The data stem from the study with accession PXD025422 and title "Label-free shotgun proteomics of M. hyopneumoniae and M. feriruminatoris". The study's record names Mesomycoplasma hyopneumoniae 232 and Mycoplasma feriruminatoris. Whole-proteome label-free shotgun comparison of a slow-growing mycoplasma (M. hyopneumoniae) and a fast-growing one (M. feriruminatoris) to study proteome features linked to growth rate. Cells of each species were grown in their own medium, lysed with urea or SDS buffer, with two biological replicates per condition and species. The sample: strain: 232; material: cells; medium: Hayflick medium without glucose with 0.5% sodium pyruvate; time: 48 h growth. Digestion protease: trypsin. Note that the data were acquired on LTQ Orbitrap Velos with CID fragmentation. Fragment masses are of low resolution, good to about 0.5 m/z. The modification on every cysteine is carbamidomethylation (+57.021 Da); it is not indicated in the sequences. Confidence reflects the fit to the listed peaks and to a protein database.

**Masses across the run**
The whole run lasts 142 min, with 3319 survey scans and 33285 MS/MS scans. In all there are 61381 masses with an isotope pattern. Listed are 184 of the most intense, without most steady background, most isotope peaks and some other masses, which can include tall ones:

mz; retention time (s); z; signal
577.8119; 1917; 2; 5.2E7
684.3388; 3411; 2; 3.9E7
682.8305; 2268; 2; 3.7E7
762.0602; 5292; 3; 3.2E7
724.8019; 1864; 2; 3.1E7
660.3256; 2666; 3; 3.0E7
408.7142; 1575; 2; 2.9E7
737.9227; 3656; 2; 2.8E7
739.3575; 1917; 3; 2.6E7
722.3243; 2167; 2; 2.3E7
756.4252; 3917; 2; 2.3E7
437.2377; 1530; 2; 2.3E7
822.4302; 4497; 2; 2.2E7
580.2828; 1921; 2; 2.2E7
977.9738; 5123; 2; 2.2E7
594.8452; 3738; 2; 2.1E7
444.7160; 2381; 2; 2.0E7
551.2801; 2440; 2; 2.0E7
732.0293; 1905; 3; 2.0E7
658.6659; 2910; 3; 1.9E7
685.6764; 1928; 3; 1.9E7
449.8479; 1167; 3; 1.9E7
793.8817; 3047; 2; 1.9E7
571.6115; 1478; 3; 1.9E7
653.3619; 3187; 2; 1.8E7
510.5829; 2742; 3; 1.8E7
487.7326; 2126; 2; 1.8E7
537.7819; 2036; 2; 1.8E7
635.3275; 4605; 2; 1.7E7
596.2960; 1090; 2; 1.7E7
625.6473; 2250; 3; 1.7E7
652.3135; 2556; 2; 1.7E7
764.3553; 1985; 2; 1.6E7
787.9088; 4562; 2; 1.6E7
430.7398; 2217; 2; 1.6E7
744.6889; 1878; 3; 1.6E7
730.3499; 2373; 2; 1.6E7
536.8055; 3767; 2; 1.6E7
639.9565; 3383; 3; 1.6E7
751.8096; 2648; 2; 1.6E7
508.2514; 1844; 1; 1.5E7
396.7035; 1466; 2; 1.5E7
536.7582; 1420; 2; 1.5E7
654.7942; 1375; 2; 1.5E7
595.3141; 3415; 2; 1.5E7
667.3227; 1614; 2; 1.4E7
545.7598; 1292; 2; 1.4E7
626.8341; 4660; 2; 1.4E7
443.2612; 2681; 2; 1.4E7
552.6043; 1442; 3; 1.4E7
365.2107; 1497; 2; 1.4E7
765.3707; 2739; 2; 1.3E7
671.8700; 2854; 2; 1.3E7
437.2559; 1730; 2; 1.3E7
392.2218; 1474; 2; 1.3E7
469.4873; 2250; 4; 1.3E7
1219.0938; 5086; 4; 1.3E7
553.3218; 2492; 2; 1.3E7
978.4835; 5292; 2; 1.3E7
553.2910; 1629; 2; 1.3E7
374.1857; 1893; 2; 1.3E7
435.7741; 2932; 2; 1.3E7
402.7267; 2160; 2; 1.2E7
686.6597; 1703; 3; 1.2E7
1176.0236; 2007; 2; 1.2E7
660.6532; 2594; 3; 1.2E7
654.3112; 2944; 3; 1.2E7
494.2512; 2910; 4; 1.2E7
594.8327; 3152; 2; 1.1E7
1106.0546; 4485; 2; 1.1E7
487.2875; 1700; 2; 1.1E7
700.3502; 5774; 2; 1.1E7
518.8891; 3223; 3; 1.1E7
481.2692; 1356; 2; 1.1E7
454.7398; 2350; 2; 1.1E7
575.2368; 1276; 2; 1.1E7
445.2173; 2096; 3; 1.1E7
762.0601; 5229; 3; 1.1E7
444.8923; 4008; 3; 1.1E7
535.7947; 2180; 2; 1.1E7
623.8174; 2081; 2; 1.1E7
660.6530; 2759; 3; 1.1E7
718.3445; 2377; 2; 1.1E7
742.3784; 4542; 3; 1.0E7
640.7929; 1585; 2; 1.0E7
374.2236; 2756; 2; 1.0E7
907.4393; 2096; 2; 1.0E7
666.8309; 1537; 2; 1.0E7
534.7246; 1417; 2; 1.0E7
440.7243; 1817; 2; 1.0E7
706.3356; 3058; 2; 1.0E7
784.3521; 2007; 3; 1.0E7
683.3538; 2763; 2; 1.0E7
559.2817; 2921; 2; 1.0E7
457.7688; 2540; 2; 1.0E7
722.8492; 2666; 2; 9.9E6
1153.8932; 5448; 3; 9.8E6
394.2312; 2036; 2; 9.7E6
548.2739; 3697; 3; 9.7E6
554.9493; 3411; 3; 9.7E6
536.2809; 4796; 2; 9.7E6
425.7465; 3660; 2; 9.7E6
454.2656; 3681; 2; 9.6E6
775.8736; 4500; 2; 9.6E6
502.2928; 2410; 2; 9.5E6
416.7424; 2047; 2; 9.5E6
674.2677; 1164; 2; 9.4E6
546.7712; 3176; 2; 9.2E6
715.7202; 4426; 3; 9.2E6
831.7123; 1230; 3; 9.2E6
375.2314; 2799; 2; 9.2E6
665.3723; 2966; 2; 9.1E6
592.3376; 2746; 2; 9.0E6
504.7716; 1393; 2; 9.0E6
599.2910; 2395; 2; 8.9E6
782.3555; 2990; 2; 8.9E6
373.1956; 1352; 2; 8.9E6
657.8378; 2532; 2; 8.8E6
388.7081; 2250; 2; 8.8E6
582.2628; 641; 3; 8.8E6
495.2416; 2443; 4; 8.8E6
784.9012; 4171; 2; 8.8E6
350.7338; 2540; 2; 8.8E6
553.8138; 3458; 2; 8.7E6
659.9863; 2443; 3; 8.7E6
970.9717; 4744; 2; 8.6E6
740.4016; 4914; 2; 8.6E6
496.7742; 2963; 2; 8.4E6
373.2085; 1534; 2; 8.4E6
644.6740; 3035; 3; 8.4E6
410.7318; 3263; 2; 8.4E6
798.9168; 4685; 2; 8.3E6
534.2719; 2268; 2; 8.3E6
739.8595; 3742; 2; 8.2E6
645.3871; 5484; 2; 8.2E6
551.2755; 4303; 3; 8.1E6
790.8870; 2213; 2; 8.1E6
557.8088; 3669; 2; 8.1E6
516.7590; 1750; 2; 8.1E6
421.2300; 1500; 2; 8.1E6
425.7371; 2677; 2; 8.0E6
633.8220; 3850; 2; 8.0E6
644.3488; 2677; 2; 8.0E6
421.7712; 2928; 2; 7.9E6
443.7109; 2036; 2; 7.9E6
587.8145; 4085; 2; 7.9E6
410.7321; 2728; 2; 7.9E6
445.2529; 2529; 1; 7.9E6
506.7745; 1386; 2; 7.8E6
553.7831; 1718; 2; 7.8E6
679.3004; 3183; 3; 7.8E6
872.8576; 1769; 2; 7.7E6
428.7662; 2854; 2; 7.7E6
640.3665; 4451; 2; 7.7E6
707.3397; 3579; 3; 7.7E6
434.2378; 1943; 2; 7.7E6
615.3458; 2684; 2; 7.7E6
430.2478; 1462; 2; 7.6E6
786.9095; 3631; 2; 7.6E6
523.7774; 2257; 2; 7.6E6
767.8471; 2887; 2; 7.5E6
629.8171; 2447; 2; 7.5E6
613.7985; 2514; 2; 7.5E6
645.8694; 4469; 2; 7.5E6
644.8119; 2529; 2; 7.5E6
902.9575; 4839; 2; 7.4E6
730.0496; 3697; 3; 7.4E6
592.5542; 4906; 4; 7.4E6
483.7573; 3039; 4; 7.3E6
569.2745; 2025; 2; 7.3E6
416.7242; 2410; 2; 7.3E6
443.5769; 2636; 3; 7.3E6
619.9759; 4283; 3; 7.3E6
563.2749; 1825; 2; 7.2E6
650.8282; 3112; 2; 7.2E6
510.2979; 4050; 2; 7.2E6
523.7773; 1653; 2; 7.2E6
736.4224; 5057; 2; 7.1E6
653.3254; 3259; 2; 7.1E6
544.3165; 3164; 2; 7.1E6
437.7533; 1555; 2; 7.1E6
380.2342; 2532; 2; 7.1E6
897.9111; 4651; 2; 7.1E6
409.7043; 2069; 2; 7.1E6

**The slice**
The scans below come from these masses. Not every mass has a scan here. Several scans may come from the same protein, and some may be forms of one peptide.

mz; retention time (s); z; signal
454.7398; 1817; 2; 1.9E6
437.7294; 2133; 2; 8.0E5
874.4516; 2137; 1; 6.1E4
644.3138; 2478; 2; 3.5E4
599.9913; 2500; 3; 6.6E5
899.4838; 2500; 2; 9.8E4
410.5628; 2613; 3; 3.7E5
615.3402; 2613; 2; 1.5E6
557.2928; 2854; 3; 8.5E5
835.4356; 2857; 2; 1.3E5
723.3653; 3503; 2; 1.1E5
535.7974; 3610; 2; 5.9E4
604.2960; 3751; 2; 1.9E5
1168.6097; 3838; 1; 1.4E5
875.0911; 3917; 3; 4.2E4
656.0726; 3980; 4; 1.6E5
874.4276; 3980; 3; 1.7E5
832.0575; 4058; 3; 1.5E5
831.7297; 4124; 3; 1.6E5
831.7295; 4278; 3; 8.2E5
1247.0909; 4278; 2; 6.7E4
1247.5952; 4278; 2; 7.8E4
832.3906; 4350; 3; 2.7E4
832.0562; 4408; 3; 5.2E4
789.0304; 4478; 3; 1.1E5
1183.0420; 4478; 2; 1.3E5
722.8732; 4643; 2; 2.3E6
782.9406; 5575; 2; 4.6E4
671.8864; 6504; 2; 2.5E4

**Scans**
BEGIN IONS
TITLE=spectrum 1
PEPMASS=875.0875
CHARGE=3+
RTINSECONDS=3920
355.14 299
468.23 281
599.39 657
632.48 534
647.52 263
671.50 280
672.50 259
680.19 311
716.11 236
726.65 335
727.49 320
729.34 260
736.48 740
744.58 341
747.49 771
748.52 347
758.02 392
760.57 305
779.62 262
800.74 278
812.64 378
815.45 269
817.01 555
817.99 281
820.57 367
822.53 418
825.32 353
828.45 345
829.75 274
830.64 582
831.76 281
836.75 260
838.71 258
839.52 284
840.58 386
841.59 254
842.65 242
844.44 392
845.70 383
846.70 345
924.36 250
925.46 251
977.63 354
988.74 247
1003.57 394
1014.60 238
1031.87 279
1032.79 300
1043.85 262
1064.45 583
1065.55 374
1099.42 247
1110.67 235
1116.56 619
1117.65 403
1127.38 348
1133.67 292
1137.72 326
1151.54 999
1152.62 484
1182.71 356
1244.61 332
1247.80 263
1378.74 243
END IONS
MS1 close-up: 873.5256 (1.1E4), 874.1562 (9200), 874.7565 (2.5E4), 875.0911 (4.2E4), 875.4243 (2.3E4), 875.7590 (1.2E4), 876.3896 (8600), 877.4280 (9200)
Peak annotations:
- y5, 632.48
- y6, 747.49
- y8, 977.63
- y9, 1064.45
- y10, 1151.54
- y12, 1378.74
- y16++, 924.36
- y19++, 1127.38
- y21++, 1247.80
- b8, 1003.57
- b9, 1116.56
- b10, 1244.61
- b11++, 680.19
- b12++, 736.48
- y10-H2O, 1133.67
- y6 isotope, 748.52
- y9 isotope, 1065.55
- b9 isotope, 1117.65
- y10 isotope, 1152.62
Possible sequences:
1) KLQEFENNLQNLSSDN[Deamidated]DLEDKK picked at isotope +1 (0.90)
Protein: Protein GrpE (grpE, Q602D9, Mesomycoplasma hyopneumoniae)

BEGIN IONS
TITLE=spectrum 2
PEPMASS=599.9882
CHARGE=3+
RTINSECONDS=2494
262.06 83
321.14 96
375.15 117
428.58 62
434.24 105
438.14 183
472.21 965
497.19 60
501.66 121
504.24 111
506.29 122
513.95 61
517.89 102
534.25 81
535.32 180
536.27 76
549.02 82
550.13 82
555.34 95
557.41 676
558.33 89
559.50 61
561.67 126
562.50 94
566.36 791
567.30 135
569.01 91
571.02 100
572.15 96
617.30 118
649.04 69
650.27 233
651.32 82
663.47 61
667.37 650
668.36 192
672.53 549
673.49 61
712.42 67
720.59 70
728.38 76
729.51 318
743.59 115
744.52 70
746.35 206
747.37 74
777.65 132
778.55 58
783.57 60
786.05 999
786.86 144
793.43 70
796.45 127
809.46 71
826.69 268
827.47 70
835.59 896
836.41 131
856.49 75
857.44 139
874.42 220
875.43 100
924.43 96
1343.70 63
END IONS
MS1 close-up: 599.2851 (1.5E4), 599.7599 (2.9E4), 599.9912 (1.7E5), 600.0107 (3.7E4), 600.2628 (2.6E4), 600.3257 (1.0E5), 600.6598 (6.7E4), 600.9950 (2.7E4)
Peak annotations:
- y2, 262.06
- y3, 375.15
- y4, 504.24
- y5, 617.30
- y6, 746.35
- y7, 874.42
- y8++, 501.66
- y9++, 566.36
- y11, 1343.70
- y11++, 672.53
- y12++, 729.51
- y13++, 786.05
- y14++, 835.59
- b6, 667.37
- b7, 796.45
- b8, 924.43
- b12++, 712.42
- y6-H2O, 728.38
- y7-H2O, 856.49
- y7-NH3, 857.44
- y11-H2O++, 663.47
- b5-H2O, 534.25
- b5-NH3, 535.32
- b6-NH3, 650.27
- b9-H2O++, 517.89
- y7++ or b4-NH3, 438.14
- y14+++ or y9-H2O++, 557.41
- b14++ or y14-H2O++, 826.69
- b5-NH3 isotope, 536.27
- b6-NH3 isotope, 651.32
- b6 isotope, 668.36
- y6 isotope, 747.37
- y7 isotope, 875.43
Possible sequences:
1) KVINPDEKQELEIDK (0.90)
Protein: Protein GrpE (grpE, Q602D9, Mesomycoplasma hyopneumoniae)

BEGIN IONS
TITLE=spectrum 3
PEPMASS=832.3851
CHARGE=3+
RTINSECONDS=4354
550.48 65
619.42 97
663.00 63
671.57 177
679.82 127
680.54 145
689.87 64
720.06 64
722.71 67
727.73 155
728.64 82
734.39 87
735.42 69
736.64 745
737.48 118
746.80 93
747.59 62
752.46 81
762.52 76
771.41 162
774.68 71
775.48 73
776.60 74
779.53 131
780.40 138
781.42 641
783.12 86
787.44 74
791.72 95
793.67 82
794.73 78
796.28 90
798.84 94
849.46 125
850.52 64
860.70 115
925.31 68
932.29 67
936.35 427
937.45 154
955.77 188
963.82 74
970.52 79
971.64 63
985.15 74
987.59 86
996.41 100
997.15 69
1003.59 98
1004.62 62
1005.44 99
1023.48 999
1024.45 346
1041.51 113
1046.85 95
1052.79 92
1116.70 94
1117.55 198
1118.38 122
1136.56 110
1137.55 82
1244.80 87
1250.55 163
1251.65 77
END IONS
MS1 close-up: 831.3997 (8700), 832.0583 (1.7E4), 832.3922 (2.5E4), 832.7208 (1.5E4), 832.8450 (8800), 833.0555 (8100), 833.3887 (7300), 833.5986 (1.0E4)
Peak annotations:
- y5, 619.42
- y6, 734.39
- y7, 849.46
- y8, 936.35
- y9, 1023.48
- y10, 1136.56
- y11, 1250.55
- y12++, 689.87
- b6, 775.48
- b11++, 680.54
- b12++, 736.64
- b13++, 780.40
- b17++, 996.41
- y9-H2O, 1005.44
- b11-H2O++, 671.57
- b13-H2O++, 771.41
- b9 or b19++, 1117.55
- y7 isotope, 850.52
- y8 isotope, 937.45
- y9 isotope, 1024.45
- y10 isotope, 1137.55
- y11 isotope, 1251.65
Possible sequences:
1) KLQEFENN[Deamidated]LQNLSSDN[Deamidated]DLEDK (0.35)
2) KLQEFEN[Deamidated]NLQNLSSDN[Deamidated]DLEDK (0.20)
3) KLQEFENNLQN[Deamidated]LSSDN[Deamidated]DLEDK (0.20)
4) KLQEFENNLQ[Deamidated]NLSSDN[Deamidated]DLEDK (0.15)
Protein: Protein GrpE (grpE, Q602D9, Mesomycoplasma hyopneumoniae)

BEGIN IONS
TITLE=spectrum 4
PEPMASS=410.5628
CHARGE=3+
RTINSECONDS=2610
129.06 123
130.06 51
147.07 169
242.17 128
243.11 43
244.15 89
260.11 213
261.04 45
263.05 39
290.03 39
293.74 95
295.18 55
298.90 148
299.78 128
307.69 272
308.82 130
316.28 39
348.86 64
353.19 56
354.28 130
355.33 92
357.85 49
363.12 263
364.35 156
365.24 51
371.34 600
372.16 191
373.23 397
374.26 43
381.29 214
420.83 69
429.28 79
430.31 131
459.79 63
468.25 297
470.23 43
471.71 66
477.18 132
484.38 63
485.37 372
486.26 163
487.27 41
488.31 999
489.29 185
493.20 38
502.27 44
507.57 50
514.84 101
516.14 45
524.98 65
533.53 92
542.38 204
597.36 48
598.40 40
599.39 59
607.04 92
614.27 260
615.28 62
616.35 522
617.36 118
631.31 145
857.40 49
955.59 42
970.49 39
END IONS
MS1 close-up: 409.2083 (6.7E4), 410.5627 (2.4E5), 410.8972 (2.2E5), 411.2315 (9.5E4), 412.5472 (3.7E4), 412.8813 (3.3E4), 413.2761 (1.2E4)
Peak annotations:
- y1, 147.07
- y2, 260.11
- y3, 373.23
- y4, 488.31
- y5, 616.35
- y7++, 430.31
- b2, 242.17
- b3, 371.34
- b4, 485.37
- b5, 614.27
- b5++, 307.69
- b7, 857.40
- b7++, 429.28
- b8, 970.49
- y1-H2O, 129.06
- y4-H2O, 470.23
- b3-H2O, 353.19
- b3-NH3, 354.28
- b4-NH3, 468.25
- b6-NH3++ or b6-H2O++, 363.12
- b9++ or y9-H2O++, 542.38
- b3 isotope, 372.16
- y3 isotope, 374.26
- b4 isotope, 486.26
- y4 isotope, 489.29
- b5 isotope, 615.28
- y5 isotope, 617.36
Possible sequences:
1) KLENEQDLLK (0.99)
Protein: Protein GrpE (grpE, Q602D9, Mesomycoplasma hyopneumoniae)

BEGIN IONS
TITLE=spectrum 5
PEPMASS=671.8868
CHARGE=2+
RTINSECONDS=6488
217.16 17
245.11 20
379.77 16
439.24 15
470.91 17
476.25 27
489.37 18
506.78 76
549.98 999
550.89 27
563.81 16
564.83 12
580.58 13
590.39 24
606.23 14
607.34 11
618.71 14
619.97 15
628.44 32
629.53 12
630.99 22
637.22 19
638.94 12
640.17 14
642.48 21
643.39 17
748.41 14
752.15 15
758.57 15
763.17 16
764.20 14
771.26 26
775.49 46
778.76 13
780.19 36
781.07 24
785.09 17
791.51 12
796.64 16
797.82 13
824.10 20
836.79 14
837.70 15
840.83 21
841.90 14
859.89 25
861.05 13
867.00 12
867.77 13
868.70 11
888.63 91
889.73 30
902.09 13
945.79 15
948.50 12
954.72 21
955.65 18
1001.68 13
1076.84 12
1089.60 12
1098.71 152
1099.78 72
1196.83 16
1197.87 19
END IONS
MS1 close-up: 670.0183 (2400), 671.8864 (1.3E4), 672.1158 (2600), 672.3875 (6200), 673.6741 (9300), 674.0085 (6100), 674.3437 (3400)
Peak annotations:
- y4, 476.25
- y7, 775.49
- y8, 888.63
- y10, 1098.71
- y10++, 549.98
- b9, 954.72
- y6-H2O, 642.48
- y8 isotope, 889.73
- y10 isotope, 1099.78
Possible sequences:
1) MIPIIDALSEIK (0.98)
Protein: DUF2779 domain-containing protein (mhp423, Q600N2, Mesomycoplasma hyopneumoniae)

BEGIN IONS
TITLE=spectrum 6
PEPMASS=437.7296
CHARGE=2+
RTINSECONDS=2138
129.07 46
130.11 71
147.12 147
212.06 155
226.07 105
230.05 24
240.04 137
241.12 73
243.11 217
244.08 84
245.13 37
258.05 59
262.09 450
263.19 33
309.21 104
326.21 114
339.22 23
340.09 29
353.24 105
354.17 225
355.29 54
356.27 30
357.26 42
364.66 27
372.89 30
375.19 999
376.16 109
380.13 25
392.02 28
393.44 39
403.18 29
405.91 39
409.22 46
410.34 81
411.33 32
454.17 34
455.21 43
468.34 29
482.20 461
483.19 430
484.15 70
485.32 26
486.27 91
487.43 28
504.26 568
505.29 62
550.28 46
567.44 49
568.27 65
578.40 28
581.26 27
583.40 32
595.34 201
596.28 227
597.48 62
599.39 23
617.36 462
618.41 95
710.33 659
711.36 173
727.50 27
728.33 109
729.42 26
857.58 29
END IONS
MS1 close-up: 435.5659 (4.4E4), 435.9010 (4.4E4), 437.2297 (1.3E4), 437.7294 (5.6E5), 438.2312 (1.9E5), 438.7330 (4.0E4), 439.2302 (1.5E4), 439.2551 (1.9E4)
Against scan 2, the neutral mass is about 923.50 Da lighter. Recurring here: that scan's y2, y3, y4 and y5.
Peak annotations:
- y1, 147.12
- y2, 262.09
- y3, 375.19
- y4, 504.26
- y5, 617.36
- y5++, 309.21
- b2, 258.05
- b6, 728.33
- y1-H2O, 129.07
- y1-NH3, 130.11
- y3-H2O, 357.26
- y4-H2O, 486.27
- y5-H2O, 599.39
- b2-H2O, 240.04
- b3-H2O, 353.24
- b3-NH3, 354.17
- b4-H2O, 482.20
- b5-H2O, 595.34
- b5-NH3, 596.28
- b6-H2O, 710.33
- a2, 230.05
- b3-NH3 isotope, 355.29
- y3 isotope, 376.16
- y4-H2O isotope, 487.43
- y4 isotope, 505.29
- y5 isotope, 618.41
Possible sequences:
1) QELEIDK (0.98)
Protein: Protein GrpE (grpE, Q602D9, Mesomycoplasma hyopneumoniae)

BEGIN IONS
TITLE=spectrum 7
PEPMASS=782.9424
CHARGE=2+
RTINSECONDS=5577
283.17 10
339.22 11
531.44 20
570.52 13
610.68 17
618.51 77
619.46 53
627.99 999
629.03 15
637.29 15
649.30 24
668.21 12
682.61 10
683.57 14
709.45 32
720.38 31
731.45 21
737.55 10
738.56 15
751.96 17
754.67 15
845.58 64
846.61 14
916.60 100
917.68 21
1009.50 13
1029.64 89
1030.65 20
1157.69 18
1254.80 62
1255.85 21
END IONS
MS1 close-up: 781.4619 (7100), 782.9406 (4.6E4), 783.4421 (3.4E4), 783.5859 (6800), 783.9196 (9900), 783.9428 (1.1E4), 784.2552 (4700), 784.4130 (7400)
Peak annotations:
- y5, 531.44
- y6, 618.51
- y7, 731.45
- y8, 845.58
- y9, 916.60
- y10, 1029.64
- y12, 1254.80
- y12++, 627.99
- y13++, 709.45
- b5, 649.30
- b6, 720.38
- a2, 283.17
- y8 isotope, 846.61
- y9 isotope, 917.68
- y10 isotope, 1030.65
- y12 isotope, 1255.85
Possible sequences:
1) FYPQLANISGTLLK (0.99)
Protein: DUF2779 domain-containing protein (mhp423, Q600N2, Mesomycoplasma hyopneumoniae)

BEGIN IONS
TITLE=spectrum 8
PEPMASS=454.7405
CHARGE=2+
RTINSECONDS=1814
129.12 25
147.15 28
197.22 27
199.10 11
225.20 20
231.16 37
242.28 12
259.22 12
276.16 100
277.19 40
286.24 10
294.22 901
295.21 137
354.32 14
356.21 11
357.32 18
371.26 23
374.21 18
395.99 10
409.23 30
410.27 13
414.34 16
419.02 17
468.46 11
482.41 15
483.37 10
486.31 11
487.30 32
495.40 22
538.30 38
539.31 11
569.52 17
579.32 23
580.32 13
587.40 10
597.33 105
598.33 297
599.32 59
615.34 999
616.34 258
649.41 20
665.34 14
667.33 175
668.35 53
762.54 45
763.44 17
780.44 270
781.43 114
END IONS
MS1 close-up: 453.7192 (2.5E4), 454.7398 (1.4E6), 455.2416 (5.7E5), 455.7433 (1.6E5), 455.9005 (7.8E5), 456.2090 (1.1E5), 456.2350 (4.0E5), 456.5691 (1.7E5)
Peak annotations:
- y1, 147.15
- y2, 294.22
- y3, 409.23
- y4, 538.30
- y5, 667.33
- y6, 780.44
- b3, 371.26
- b5, 615.34
- y1-H2O, 129.12
- y2-H2O, 276.16
- b5-H2O, 597.33
- b5-NH3, 598.33
- y4 isotope, 539.31
- b5-NH3 isotope, 599.32
- b5 isotope, 616.34
- y5 isotope, 668.35
- y6 isotope, 781.43
Possible sequences:
1) KLEEDFK (0.99)
Protein: Protein GrpE (grpE, Q602D9, Mesomycoplasma hyopneumoniae)

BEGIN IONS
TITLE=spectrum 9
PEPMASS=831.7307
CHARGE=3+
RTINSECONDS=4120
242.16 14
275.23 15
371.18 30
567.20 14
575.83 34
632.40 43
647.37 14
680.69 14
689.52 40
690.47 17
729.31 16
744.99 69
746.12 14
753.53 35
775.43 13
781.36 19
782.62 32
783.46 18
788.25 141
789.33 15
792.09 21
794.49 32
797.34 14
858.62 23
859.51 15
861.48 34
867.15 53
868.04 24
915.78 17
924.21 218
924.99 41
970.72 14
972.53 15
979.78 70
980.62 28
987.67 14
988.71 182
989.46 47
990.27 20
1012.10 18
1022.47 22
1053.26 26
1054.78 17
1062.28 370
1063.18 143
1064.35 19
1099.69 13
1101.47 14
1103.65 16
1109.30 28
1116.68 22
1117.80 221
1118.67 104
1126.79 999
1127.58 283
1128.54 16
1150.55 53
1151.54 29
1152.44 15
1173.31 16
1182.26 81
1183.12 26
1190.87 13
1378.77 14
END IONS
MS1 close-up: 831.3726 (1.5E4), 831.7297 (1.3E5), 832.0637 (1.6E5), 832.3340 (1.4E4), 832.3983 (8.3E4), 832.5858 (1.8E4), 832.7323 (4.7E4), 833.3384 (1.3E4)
Peak annotations:
- y7, 861.48
- y10, 1150.55
- y10++, 575.83
- y12++, 689.52
- y13++, 753.53
- y15++, 867.15
- y16++, 924.21
- y17++, 988.71
- y18++, 1062.28
- y19++, 1126.79
- b3, 371.18
- b9, 1116.68
- y19-H2O++, 1117.80
- y20-NH3++, 1182.26
- y20-H2O+++, 788.25
- y10 isotope, 1151.54
Possible sequences:
1) LQEFENNLQNLSSDNDLEDKK (0.99)
Protein: Protein GrpE (grpE, Q602D9, Mesomycoplasma hyopneumoniae)

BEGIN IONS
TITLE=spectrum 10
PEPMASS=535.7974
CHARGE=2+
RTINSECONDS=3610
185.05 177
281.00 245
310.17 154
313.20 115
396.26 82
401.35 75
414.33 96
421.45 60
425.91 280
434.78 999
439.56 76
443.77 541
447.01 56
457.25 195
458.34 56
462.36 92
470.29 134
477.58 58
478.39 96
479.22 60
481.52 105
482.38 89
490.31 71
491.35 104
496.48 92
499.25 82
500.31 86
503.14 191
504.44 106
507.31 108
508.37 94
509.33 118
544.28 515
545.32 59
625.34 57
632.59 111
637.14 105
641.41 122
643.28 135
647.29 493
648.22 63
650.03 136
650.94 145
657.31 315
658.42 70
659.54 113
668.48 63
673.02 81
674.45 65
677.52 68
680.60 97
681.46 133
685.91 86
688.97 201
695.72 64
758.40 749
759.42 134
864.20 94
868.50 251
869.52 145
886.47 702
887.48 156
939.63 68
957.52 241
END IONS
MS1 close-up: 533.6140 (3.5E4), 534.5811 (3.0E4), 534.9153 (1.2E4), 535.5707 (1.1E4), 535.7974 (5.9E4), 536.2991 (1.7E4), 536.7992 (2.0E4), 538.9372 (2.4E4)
Peak annotations:
- y2, 310.17
- y3, 457.25
- y4, 544.28
- y5, 657.31
- y6, 758.40
- y7, 886.47
- y7++, 443.77
- y8, 957.52
- b2, 185.05
- b3, 313.20
- b4, 414.33
- y7-H2O++, 434.78
- y8-H2O, 939.63
- b4-H2O, 396.26
- b5-H2O, 509.33
- y3 isotope, 458.34
- y4 isotope, 545.32
- y5 isotope, 658.42
- y6 isotope, 759.42
- y7 isotope, 887.48
Possible sequences:
1) IAQTISFYK (0.99)
Protein: DUF2779 domain-containing protein (mhp423, Q600N2, Mesomycoplasma hyopneumoniae)

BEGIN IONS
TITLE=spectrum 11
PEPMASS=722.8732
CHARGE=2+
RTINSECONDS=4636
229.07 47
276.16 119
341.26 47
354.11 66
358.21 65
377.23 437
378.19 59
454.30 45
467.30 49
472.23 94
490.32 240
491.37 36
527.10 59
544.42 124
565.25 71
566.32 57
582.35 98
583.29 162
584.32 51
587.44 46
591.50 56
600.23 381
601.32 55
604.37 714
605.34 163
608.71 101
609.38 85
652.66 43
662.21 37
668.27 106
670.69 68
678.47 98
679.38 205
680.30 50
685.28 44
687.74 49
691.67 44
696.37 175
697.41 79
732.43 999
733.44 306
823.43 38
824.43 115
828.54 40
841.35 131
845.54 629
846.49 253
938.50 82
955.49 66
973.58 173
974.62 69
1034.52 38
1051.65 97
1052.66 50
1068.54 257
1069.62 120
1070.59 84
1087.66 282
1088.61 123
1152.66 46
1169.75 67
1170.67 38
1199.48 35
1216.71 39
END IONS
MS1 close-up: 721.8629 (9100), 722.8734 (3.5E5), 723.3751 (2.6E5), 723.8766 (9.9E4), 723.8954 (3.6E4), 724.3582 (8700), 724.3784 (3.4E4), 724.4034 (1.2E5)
Peak annotations:
- y2, 276.16
- y3, 377.23
- y4, 490.32
- y5, 604.37
- y6, 732.43
- y7, 845.54
- y8, 973.58
- y9, 1087.66
- y9++, 544.42
- y10, 1216.71
- y10++, 608.71
- b2, 229.07
- b3, 358.21
- b4, 472.23
- b5, 600.23
- b7, 841.35
- b8, 955.49
- b9, 1068.54
- b10, 1169.75
- y7-NH3, 828.54
- b4-H2O, 454.30
- b5-H2O, 582.35
- b5-NH3, 583.29
- b6-NH3, 696.37
- b7-H2O, 823.43
- b7-NH3, 824.43
- b8-NH3, 938.50
- b10-NH3, 1152.66
- y3 isotope, 378.19
- y4 isotope, 491.37
- b5-NH3 isotope, 584.32
- b5 isotope, 601.32
- y5 isotope, 605.34
- b6-NH3 isotope, 697.41
- y6 isotope, 733.44
- y7 isotope, 846.49
- y8 isotope, 974.62
- y9 isotope, 1088.61
- b10 isotope, 1170.67
Possible sequences:
1) DLENQIQNLTTR (0.99)
Protein: Protein GrpE (grpE, Q602D9, Mesomycoplasma hyopneumoniae)

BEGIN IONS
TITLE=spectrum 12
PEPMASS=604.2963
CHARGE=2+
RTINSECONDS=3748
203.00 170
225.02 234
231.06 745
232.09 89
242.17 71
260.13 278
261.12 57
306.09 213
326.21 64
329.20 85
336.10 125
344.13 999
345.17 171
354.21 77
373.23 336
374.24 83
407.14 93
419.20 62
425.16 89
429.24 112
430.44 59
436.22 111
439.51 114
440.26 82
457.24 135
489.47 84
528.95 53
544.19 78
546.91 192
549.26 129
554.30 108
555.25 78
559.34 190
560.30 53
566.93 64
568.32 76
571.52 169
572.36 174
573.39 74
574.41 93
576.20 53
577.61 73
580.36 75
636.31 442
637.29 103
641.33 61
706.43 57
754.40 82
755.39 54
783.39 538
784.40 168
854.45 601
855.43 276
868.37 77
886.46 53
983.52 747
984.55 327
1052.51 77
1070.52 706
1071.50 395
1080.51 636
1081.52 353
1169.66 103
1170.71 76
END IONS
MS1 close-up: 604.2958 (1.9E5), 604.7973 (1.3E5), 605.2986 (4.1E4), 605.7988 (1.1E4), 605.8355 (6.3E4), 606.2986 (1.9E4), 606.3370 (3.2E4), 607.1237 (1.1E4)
Peak annotations:
- y3, 436.22
- y4, 549.26
- y5, 636.31
- y6, 783.39
- y7, 854.45
- y8, 983.52
- y9, 1070.52
- b2, 225.02
- b3, 354.21
- b4, 425.16
- b5, 572.36
- b8, 886.46
- y3-NH3, 419.20
- y9-H2O, 1052.51
- b3-H2O, 336.10
- b4-H2O, 407.14
- b5-H2O, 554.30
- b6-H2O, 641.33
- b7-H2O, 754.40
- b8-H2O, 868.37
- a3, 326.21
- a5, 544.19
- b5 isotope, 573.39
- y5 isotope, 637.29
- y6 isotope, 784.40
- y7 isotope, 855.43
- y8 isotope, 984.55
- y9 isotope, 1071.50
Possible sequences:
1) HSEAFSINFR (0.99)

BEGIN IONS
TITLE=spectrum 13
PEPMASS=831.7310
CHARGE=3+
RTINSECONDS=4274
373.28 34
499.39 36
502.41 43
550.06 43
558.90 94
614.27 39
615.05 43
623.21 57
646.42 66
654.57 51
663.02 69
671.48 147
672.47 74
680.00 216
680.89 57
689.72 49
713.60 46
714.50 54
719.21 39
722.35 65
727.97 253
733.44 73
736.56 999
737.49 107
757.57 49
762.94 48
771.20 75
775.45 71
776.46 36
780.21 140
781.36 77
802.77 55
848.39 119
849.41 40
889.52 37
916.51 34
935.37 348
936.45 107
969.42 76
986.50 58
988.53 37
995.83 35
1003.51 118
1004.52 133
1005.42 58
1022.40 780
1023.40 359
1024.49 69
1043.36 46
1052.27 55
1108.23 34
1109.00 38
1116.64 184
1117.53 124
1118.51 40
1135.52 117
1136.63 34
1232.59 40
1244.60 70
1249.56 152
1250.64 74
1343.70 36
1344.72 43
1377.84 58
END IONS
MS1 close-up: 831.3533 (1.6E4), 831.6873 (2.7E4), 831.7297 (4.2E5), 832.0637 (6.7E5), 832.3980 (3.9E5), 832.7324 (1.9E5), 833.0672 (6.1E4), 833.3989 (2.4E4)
Peak annotations:
- y6, 733.44
- y7, 848.39
- y8, 935.37
- y9, 1022.40
- y10, 1135.52
- y11, 1249.56
- b4, 499.39
- b5, 646.42
- b6, 775.45
- b7, 889.52
- b8, 1003.51
- b8++, 502.41
- b9++, 558.90
- b10, 1244.60
- b11++, 680.00
- b12++, 736.56
- b13++, 780.21
- b18++, 1052.27
- y3-H2O, 373.28
- y9-H2O, 1004.52
- y11-NH3, 1232.59
- b9 or b19++, 1116.64
- b6 isotope, 776.46
- y7 isotope, 849.41
- y8 isotope, 936.45
- y9 isotope, 1023.40
- y10 isotope, 1136.63
- y11 isotope, 1250.64
Possible sequences:
1) KLQEFENNLQNLSSDNDLEDK (0.99)
Protein: Protein GrpE (grpE, Q602D9, Mesomycoplasma hyopneumoniae)

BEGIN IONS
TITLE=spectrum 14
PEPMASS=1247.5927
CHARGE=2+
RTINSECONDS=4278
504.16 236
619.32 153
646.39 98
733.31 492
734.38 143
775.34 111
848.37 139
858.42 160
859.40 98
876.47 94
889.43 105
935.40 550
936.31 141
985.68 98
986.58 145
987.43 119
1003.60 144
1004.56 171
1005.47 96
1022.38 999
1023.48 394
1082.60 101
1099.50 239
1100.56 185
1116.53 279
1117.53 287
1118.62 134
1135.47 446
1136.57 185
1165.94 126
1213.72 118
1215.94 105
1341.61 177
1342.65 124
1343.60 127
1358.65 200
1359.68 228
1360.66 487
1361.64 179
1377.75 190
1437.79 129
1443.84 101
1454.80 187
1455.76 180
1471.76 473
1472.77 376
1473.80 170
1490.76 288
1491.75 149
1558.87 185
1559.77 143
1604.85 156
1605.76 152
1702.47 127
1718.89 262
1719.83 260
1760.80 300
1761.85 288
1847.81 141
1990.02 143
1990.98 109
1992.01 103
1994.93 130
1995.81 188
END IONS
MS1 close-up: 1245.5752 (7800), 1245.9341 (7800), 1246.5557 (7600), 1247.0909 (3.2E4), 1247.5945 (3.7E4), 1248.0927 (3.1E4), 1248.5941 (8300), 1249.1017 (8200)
Peak annotations:
- y4, 504.16
- y5, 619.32
- y6, 733.31
- y7, 848.37
- y8, 935.40
- y9, 1022.38
- y10, 1135.47
- y13, 1490.76
- y14, 1604.85
- y15, 1718.89
- y16, 1847.81
- y17, 1994.93
- b5, 646.39
- b6, 775.34
- b7, 889.43
- b8, 1003.60
- b9, 1116.53
- b11, 1358.65
- b12, 1471.76
- b13, 1558.87
- b15, 1760.80
- b17, 1990.02
- b9-NH3, 1099.50
- b11-NH3, 1341.61
- b12-NH3, 1454.80
- b8-NH3 or b17-H2O++, 986.58
- y10-H2O or y19-H2O++, 1117.53
- y6 isotope, 734.38
- y8 isotope, 936.31
- y9 isotope, 1023.48
- b9-NH3 isotope, 1100.56
- y10 isotope, 1136.57
- b11-NH3 isotope, 1342.65
- b12-NH3 isotope, 1455.76
- b12 isotope, 1472.77
- y13 isotope, 1491.75
- b13 isotope, 1559.77
- y14 isotope, 1605.76
- y15 isotope, 1719.83
- b15 isotope, 1761.85
- b17 isotope, 1990.98
- y17 isotope, 1995.81
Possible sequences:
1) KLQEFENNLQNLSSDNDLEDK picked at isotope +1 (0.95)
Protein: Protein GrpE (grpE, Q602D9, Mesomycoplasma hyopneumoniae)

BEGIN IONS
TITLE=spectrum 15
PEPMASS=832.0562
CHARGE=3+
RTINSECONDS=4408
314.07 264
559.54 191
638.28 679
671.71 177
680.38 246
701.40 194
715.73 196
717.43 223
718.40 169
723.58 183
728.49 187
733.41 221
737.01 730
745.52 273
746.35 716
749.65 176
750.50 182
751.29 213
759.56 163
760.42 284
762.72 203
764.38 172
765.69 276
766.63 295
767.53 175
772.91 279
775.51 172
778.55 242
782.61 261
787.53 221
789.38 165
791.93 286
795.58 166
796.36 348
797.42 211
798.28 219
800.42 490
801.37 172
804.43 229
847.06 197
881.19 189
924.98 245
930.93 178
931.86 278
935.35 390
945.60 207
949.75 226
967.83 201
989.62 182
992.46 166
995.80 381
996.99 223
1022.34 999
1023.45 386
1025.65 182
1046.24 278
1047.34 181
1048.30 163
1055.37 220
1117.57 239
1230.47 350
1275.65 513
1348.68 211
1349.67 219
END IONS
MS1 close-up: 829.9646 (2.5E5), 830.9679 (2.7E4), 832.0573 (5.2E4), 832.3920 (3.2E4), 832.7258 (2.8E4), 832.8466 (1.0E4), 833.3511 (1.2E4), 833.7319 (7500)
Peak annotations:
- y6, 733.41
- y8, 935.35
- y9, 1022.34
- y13++, 746.35
- y16++, 924.98
- b6, 775.51
- b9, 1117.57
- b12++, 737.01
- b17++, 995.80
- b9++ or y10-H2O++, 559.54
- b11++ or y12-H2O++, 680.38
- y9 isotope, 1023.45
Possible sequences:
1) KLQEFENN[Deamidated]LQNLSSDNDLEDK (0.40)
2) KLQEFEN[Deamidated]NLQNLSSDNDLEDK (0.35)
3) KLQEFENNLQN[Deamidated]LSSDNDLEDK (0.05)
4) anything else (0.20)
Protein: Protein GrpE (grpE, Q602D9, Mesomycoplasma hyopneumoniae), if the peptide is right

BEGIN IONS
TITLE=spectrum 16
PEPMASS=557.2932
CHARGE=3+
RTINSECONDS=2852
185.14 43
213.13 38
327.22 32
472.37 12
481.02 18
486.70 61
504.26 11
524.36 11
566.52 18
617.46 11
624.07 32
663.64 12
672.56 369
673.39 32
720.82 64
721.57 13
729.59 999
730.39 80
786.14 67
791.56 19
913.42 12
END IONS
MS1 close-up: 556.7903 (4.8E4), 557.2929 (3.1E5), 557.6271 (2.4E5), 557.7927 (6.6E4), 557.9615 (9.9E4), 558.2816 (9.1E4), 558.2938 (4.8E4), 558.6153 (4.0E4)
Against scan 2, this peptide measures about 128.09 Da lighter. Recurring here: scan 2's y11++, y12++ and y13++.
Peak annotations:
- y10++, 624.07
- y11++, 672.56
- y12++, 729.59
- y12+++, 486.70
- y13++, 786.14
- b2, 213.13
- b3, 327.22
- a2, 185.14
Possible sequences:
1) VINPDEKQELEIDK (0.99)
Protein: Protein GrpE (grpE, Q602D9, Mesomycoplasma hyopneumoniae)

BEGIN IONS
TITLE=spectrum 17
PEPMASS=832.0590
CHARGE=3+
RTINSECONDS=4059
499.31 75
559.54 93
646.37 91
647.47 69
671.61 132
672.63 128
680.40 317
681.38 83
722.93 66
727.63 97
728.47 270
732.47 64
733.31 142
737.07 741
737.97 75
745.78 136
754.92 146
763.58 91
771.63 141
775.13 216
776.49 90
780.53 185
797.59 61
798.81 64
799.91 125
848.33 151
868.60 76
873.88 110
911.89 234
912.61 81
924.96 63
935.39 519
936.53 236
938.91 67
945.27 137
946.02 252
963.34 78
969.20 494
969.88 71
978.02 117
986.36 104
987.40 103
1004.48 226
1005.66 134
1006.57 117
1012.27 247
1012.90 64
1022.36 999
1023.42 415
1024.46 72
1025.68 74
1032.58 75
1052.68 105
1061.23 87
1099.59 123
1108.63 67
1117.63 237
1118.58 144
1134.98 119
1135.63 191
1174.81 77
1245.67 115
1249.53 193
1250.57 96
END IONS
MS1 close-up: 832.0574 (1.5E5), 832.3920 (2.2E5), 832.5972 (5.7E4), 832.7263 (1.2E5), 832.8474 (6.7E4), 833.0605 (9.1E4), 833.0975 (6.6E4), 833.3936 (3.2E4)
Compared with scan 13, the neutral mass is about 0.98 Da heavier. Recurring here: that scan's b13++, b18++, y6, y7, y8, y9, y10 and y11.
Peak annotations:
- y6, 733.31
- y7, 848.33
- y8, 935.39
- y9, 1022.36
- y10, 1135.63
- y11, 1249.53
- y13++, 745.78
- y16++, 924.96
- b4, 499.31
- b5, 646.37
- b8, 1004.48
- b10, 1245.67
- b11++, 680.40
- b12++, 737.07
- b13++, 780.53
- b16++, 938.91
- b18++, 1052.68
- b9-H2O, 1099.59
- y8 isotope, 936.53
- b8 isotope, 1005.66
- y9 isotope, 1023.42
- y11 isotope, 1250.57
Possible sequences:
1) KLQEFENN[Deamidated]LQNLSSDNDLEDK (0.60)
2) KLQEFEN[Deamidated]NLQNLSSDNDLEDK (0.35)
Protein: Protein GrpE (grpE, Q602D9, Mesomycoplasma hyopneumoniae)

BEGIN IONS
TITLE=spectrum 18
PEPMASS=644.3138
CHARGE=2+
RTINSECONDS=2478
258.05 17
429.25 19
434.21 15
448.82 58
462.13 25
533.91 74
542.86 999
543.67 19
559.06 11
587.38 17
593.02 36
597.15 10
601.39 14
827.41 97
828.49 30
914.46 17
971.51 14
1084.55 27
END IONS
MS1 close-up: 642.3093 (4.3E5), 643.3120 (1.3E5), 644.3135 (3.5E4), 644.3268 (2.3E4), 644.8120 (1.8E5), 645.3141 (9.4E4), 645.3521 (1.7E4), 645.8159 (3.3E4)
Peak annotations: none made
Possible sequences: none found

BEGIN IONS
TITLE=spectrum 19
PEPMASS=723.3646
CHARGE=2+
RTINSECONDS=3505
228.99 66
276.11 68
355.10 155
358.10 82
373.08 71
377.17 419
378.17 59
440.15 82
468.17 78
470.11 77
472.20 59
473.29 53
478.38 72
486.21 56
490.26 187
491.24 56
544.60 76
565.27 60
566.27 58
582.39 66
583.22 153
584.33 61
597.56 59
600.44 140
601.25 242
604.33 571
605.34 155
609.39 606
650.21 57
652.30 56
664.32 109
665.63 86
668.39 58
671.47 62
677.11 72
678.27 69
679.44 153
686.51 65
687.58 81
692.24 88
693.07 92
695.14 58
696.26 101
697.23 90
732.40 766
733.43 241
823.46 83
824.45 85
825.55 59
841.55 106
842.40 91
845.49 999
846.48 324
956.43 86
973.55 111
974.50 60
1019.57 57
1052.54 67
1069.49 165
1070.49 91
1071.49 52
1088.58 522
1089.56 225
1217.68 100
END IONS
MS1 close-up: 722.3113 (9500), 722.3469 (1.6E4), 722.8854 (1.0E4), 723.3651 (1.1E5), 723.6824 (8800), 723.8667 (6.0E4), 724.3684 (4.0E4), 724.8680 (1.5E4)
Compared with scan 11, the neutral mass is about 0.98 Da heavier. The peaks in common include that scan's b3, y2, y3, y4, y5, y6, y7 and y8.
Peak annotations:
- y2, 276.11
- y3, 377.17
- y4, 490.26
- y5, 604.33
- y6, 732.40
- y7, 845.49
- y8, 973.55
- y9, 1088.58
- y10, 1217.68
- y10++, 609.39
- b2, 228.99
- b3, 358.10
- b5, 601.25
- b7, 842.40
- b8, 956.43
- b9, 1069.49
- y4-H2O, 472.20
- y10-H2O++, 600.44
- b5-H2O, 583.22
- b6-H2O, 696.26
- b7-H2O, 824.45
- b9-NH3, 1052.54
- y3 isotope, 378.17
- y4 isotope, 491.24
- y5 isotope, 605.34
- y6 isotope, 733.43
- b7-H2O isotope, 825.55
- y7 isotope, 846.48
- y8 isotope, 974.50
- b9 isotope, 1070.49
- y9 isotope, 1089.56
Possible sequences:
1) DLEN[Deamidated]QIQNLTTR (0.60)
2) DLENQ[Deamidated]IQNLTTR (0.35)
Protein: Protein GrpE (grpE, Q602D9, Mesomycoplasma hyopneumoniae)

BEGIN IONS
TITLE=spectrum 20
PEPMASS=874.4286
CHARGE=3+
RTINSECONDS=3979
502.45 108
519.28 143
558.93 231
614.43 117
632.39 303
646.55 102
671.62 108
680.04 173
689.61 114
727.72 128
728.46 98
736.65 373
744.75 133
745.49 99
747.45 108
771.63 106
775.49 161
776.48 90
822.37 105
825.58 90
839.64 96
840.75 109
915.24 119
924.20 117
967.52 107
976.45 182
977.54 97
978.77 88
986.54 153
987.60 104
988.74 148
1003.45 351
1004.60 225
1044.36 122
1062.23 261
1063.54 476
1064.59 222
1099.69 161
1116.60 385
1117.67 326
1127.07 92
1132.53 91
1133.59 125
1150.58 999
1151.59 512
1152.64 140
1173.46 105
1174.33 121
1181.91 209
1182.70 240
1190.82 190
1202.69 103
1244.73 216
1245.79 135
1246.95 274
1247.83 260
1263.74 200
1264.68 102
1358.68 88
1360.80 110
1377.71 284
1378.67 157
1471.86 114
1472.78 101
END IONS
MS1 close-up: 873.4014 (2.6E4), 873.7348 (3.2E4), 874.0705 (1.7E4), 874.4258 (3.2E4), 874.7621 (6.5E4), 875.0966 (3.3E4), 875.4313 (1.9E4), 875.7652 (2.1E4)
Against scan 13, the neutral mass is about 128.09 Da heavier. Recurring here: scan 13's b5, b6, b8, b8++, b9++, b10, b11++ and b12++. Shifted by that mass: scan 13's y7 to 976.45 (y8 here), y8 to 1063.54 (y9 here), y9 to 1150.58 (y10 here), y10 to 1263.74 (y11 here), y11 to 1377.71 (y12 here).
Peak annotations:
- y4, 519.28
- y5, 632.39
- y6, 747.45
- y8, 976.45
- y9, 1063.54
- y10, 1150.58
- y11, 1263.74
- y12, 1377.71
- y12++, 689.61
- y16++, 924.20
- y17++, 988.74
- y18++, 1062.23
- y20++, 1190.82
- b5, 646.55
- b6, 775.49
- b8, 1003.45
- b8++, 502.45
- b9++, 558.93
- b10, 1244.73
- b11, 1358.68
- b11++, 680.04
- b12, 1471.86
- b12++, 736.65
- b20++, 1174.33
- y5-H2O, 614.43
- y10-H2O, 1132.53
- y10-NH3, 1133.59
- b8-NH3 or b17-H2O++, 986.54
- b9 or b19++, 1116.60
- b6 isotope, 776.48
- y8 isotope, 977.54
- b8 isotope, 1004.60
- y9 isotope, 1064.59
- y10 isotope, 1151.59
- b10 isotope, 1245.79
- y11 isotope, 1264.68
- y12 isotope, 1378.67
- b12 isotope, 1472.78
Possible sequences:
1) KLQEFENNLQNLSSDNDLEDKK (0.99)
Protein: Protein GrpE (grpE, Q602D9, Mesomycoplasma hyopneumoniae)

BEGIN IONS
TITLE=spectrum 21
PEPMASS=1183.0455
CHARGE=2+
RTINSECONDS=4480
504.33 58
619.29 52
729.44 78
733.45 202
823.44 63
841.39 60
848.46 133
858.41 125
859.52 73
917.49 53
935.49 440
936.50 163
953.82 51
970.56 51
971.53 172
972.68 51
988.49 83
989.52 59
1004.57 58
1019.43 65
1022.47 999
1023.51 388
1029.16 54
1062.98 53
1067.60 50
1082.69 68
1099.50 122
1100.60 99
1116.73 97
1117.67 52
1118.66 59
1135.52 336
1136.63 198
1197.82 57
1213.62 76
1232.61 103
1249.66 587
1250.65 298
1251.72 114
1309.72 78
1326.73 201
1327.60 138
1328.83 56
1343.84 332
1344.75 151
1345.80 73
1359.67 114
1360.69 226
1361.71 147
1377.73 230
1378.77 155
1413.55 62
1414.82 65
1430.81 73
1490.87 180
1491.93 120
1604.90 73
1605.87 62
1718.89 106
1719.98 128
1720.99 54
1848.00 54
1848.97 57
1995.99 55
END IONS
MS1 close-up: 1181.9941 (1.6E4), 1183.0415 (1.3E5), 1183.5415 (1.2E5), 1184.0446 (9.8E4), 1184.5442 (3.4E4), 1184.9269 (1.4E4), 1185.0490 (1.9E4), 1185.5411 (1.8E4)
Against scan 9, the neutral mass is about 128.09 Da lighter. Shared peaks include scan 9's b9. Moved by the same mass: that scan's y7 to 733.45 (y6 here), y10 to 1022.47 (y9 here).
Peak annotations:
- y4, 504.33
- y5, 619.29
- y6, 733.45
- y7, 848.46
- y8, 935.49
- y9, 1022.47
- y10, 1135.52
- y11, 1249.66
- y12, 1377.73
- y13, 1490.87
- y15, 1718.89
- y16, 1848.00
- b8, 988.49
- b9, 1116.73
- b11, 1343.84
- b12, 1430.81
- y8-H2O, 917.49
- y9-H2O, 1004.57
- y10-NH3, 1118.66
- y11-NH3, 1232.61
- y12-H2O, 1359.67
- y12-NH3, 1360.69
- b7-NH3, 858.41
- b8-H2O, 970.56
- b8-NH3, 971.53
- b9-NH3, 1099.50
- b10-NH3, 1213.62
- b11-NH3, 1326.73
- b7-NH3 isotope, 859.52
- y8 isotope, 936.50
- b8-NH3 isotope, 972.68
- b8 isotope, 989.52
- y9 isotope, 1023.51
- b9-NH3 isotope, 1100.60
- y10 isotope, 1136.63
- y11 isotope, 1250.65
- b11-NH3 isotope, 1327.60
- b11 isotope, 1344.75
- y12-NH3 isotope, 1361.71
- y12 isotope, 1378.77
- y13 isotope, 1491.93
- y15 isotope, 1719.98
- y16 isotope, 1848.97
Possible sequences:
1) LQEFENNLQNLSSDNDLEDK (0.99)
Protein: Protein GrpE (grpE, Q602D9, Mesomycoplasma hyopneumoniae)

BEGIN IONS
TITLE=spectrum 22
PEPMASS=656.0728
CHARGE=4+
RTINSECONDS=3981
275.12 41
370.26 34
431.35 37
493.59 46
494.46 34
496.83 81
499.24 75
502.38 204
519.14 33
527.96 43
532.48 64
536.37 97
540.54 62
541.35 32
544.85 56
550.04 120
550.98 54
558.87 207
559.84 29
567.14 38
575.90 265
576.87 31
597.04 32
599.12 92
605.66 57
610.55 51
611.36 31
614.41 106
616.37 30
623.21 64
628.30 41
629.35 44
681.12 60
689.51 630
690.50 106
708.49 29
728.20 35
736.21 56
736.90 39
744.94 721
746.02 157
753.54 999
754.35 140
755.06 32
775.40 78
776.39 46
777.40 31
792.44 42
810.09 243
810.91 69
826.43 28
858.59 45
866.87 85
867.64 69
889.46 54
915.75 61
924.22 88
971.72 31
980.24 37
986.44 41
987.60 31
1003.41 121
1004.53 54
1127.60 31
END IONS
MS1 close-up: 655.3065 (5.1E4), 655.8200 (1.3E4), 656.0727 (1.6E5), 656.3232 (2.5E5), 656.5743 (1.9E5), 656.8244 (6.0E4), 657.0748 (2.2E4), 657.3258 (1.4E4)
Same neutral mass as scan 20, at another charge and at about the same time. Recurring here: that scan's b6, b8, b8++, b9++, y4, y12++ and y16++.
Peak annotations:
- y2, 275.12
- y4, 519.14
- y10++, 575.90
- y12++, 689.51
- y13++, 753.54
- y14++, 810.09
- y15++, 866.87
- y16++, 924.22
- b3, 370.26
- b4, 499.24
- b6, 775.40
- b7, 889.46
- b8, 1003.41
- b8++, 502.38
- b9++, 558.87
- y5-H2O, 614.41
- b5-H2O, 628.30
- b6 isotope, 776.39
- b8 isotope, 1004.53
Possible sequences:
1) KLQEFENNLQNLSSDNDLEDKK (0.99)
Protein: Protein GrpE (grpE, Q602D9, Mesomycoplasma hyopneumoniae)

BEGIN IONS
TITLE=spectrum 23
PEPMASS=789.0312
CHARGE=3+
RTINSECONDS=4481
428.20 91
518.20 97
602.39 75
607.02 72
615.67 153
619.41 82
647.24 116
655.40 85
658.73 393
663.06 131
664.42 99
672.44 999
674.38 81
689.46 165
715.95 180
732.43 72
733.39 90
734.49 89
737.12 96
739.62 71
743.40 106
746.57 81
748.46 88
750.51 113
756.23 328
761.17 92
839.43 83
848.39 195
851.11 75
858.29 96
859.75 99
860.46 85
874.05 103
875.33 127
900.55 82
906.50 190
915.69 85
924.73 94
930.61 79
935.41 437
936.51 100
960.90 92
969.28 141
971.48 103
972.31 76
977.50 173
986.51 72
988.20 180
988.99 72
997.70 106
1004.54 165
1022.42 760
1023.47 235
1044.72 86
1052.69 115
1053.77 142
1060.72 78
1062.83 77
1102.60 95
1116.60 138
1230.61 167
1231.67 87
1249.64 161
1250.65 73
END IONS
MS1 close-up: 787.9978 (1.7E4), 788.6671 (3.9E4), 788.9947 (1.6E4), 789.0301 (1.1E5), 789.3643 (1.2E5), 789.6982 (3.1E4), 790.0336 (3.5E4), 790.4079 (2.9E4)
Same neutral mass as scan 21, in a different charge state and at about the same time. Recurring here: scan 21's b9, y5, y6, y7, y8, y9 and y11.
Peak annotations:
- y5, 619.41
- y6, 733.39
- y7, 848.39
- y8, 935.41
- y9, 1022.42
- y11, 1249.64
- y12++, 689.46
- y16++, 924.73
- y18++, 1062.83
- b4, 518.20
- b5, 647.24
- b6, 761.17
- b7, 875.33
- b9, 1116.60
- b10, 1230.61
- b11++, 672.44
- b12++, 715.95
- b15++, 874.05
- b17++, 988.20
- b18++, 1052.69
- y5-NH3, 602.39
- y15-H2O++, 851.11
- b6-H2O, 743.40
- b7-NH3, 858.29
- b8-NH3, 971.48
- b10-H2O++, 607.02
- b13-H2O++, 750.51
- y8 isotope, 936.51
- b8-NH3 isotope, 972.31
- y9 isotope, 1023.47
- b10 isotope, 1231.67
- y11 isotope, 1250.65
Possible sequences:
1) LQEFENNLQNLSSDNDLEDK (0.99)
Protein: Protein GrpE (grpE, Q602D9, Mesomycoplasma hyopneumoniae)

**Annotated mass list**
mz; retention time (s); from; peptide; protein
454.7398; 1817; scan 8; KLEEDFK; grpE
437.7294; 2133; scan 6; QELEIDK; grpE
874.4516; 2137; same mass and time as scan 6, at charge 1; QELEIDK; grpE
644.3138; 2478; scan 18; unlabelled; -
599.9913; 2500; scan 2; KVINPDEKQELEIDK; grpE
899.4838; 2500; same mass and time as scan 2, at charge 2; KVINPDEKQELEIDK; grpE
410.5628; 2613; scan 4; KLENEQDLLK; grpE
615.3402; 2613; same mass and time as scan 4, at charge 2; KLENEQDLLK; grpE
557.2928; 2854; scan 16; VINPDEKQELEIDK; grpE
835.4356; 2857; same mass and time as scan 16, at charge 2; VINPDEKQELEIDK; grpE
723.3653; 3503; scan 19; DLEN[Deamidated]QIQNLTTR (site uncertain); grpE
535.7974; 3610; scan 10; IAQTISFYK; mhp423
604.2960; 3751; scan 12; HSEAFSINFR; -
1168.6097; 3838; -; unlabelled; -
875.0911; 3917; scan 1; KLQEFENNLQNLSSDN[Deamidated]DLEDKK picked at isotope +1; grpE
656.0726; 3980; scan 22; KLQEFENNLQNLSSDNDLEDKK; grpE
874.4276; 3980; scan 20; KLQEFENNLQNLSSDNDLEDKK; grpE
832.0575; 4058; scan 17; KLQEFENN[Deamidated]LQNLSSDNDLEDK (site uncertain); grpE
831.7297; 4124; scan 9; LQEFENNLQNLSSDNDLEDKK; grpE
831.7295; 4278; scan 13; KLQEFENNLQNLSSDNDLEDK; grpE
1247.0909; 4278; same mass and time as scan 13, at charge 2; KLQEFENNLQNLSSDNDLEDK; grpE
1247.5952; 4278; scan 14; KLQEFENNLQNLSSDNDLEDK picked at isotope +1; grpE
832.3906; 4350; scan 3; KLQEFENN[Deamidated]LQNLSSDN[Deamidated]DLEDK (site uncertain); grpE
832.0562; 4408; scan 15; KLQEFENN[Deamidated]LQNLSSDNDLEDK (only a guess); grpE, if the peptide is right
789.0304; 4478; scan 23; LQEFENNLQNLSSDNDLEDK; grpE
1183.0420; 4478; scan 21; LQEFENNLQNLSSDNDLEDK; grpE
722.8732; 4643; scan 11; DLENQIQNLTTR; grpE
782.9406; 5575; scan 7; FYPQLANISGTLLK; mhp423
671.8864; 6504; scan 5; MIPIIDALSEIK; mhp423

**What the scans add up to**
- Scans 1, 2, 3, 4, 6, 8, 9, 11, 13, 14, 16, 17, 19, 20, 21, 22 and 23: 10 peptides of Protein GrpE (grpE, Q602D9, Mesomycoplasma hyopneumoniae). These scans cover residues 7-42, 66-77, 94-100 and 124-133 of its 248 residues. Scan 15 may belong here too.
- Scans 5, 7 and 10: 3 peptides of DUF2779 domain-containing protein (mhp423, Q600N2, Mesomycoplasma hyopneumoniae). These scans cover residues 96-104, 273-284 and 316-329 of its 630 residues.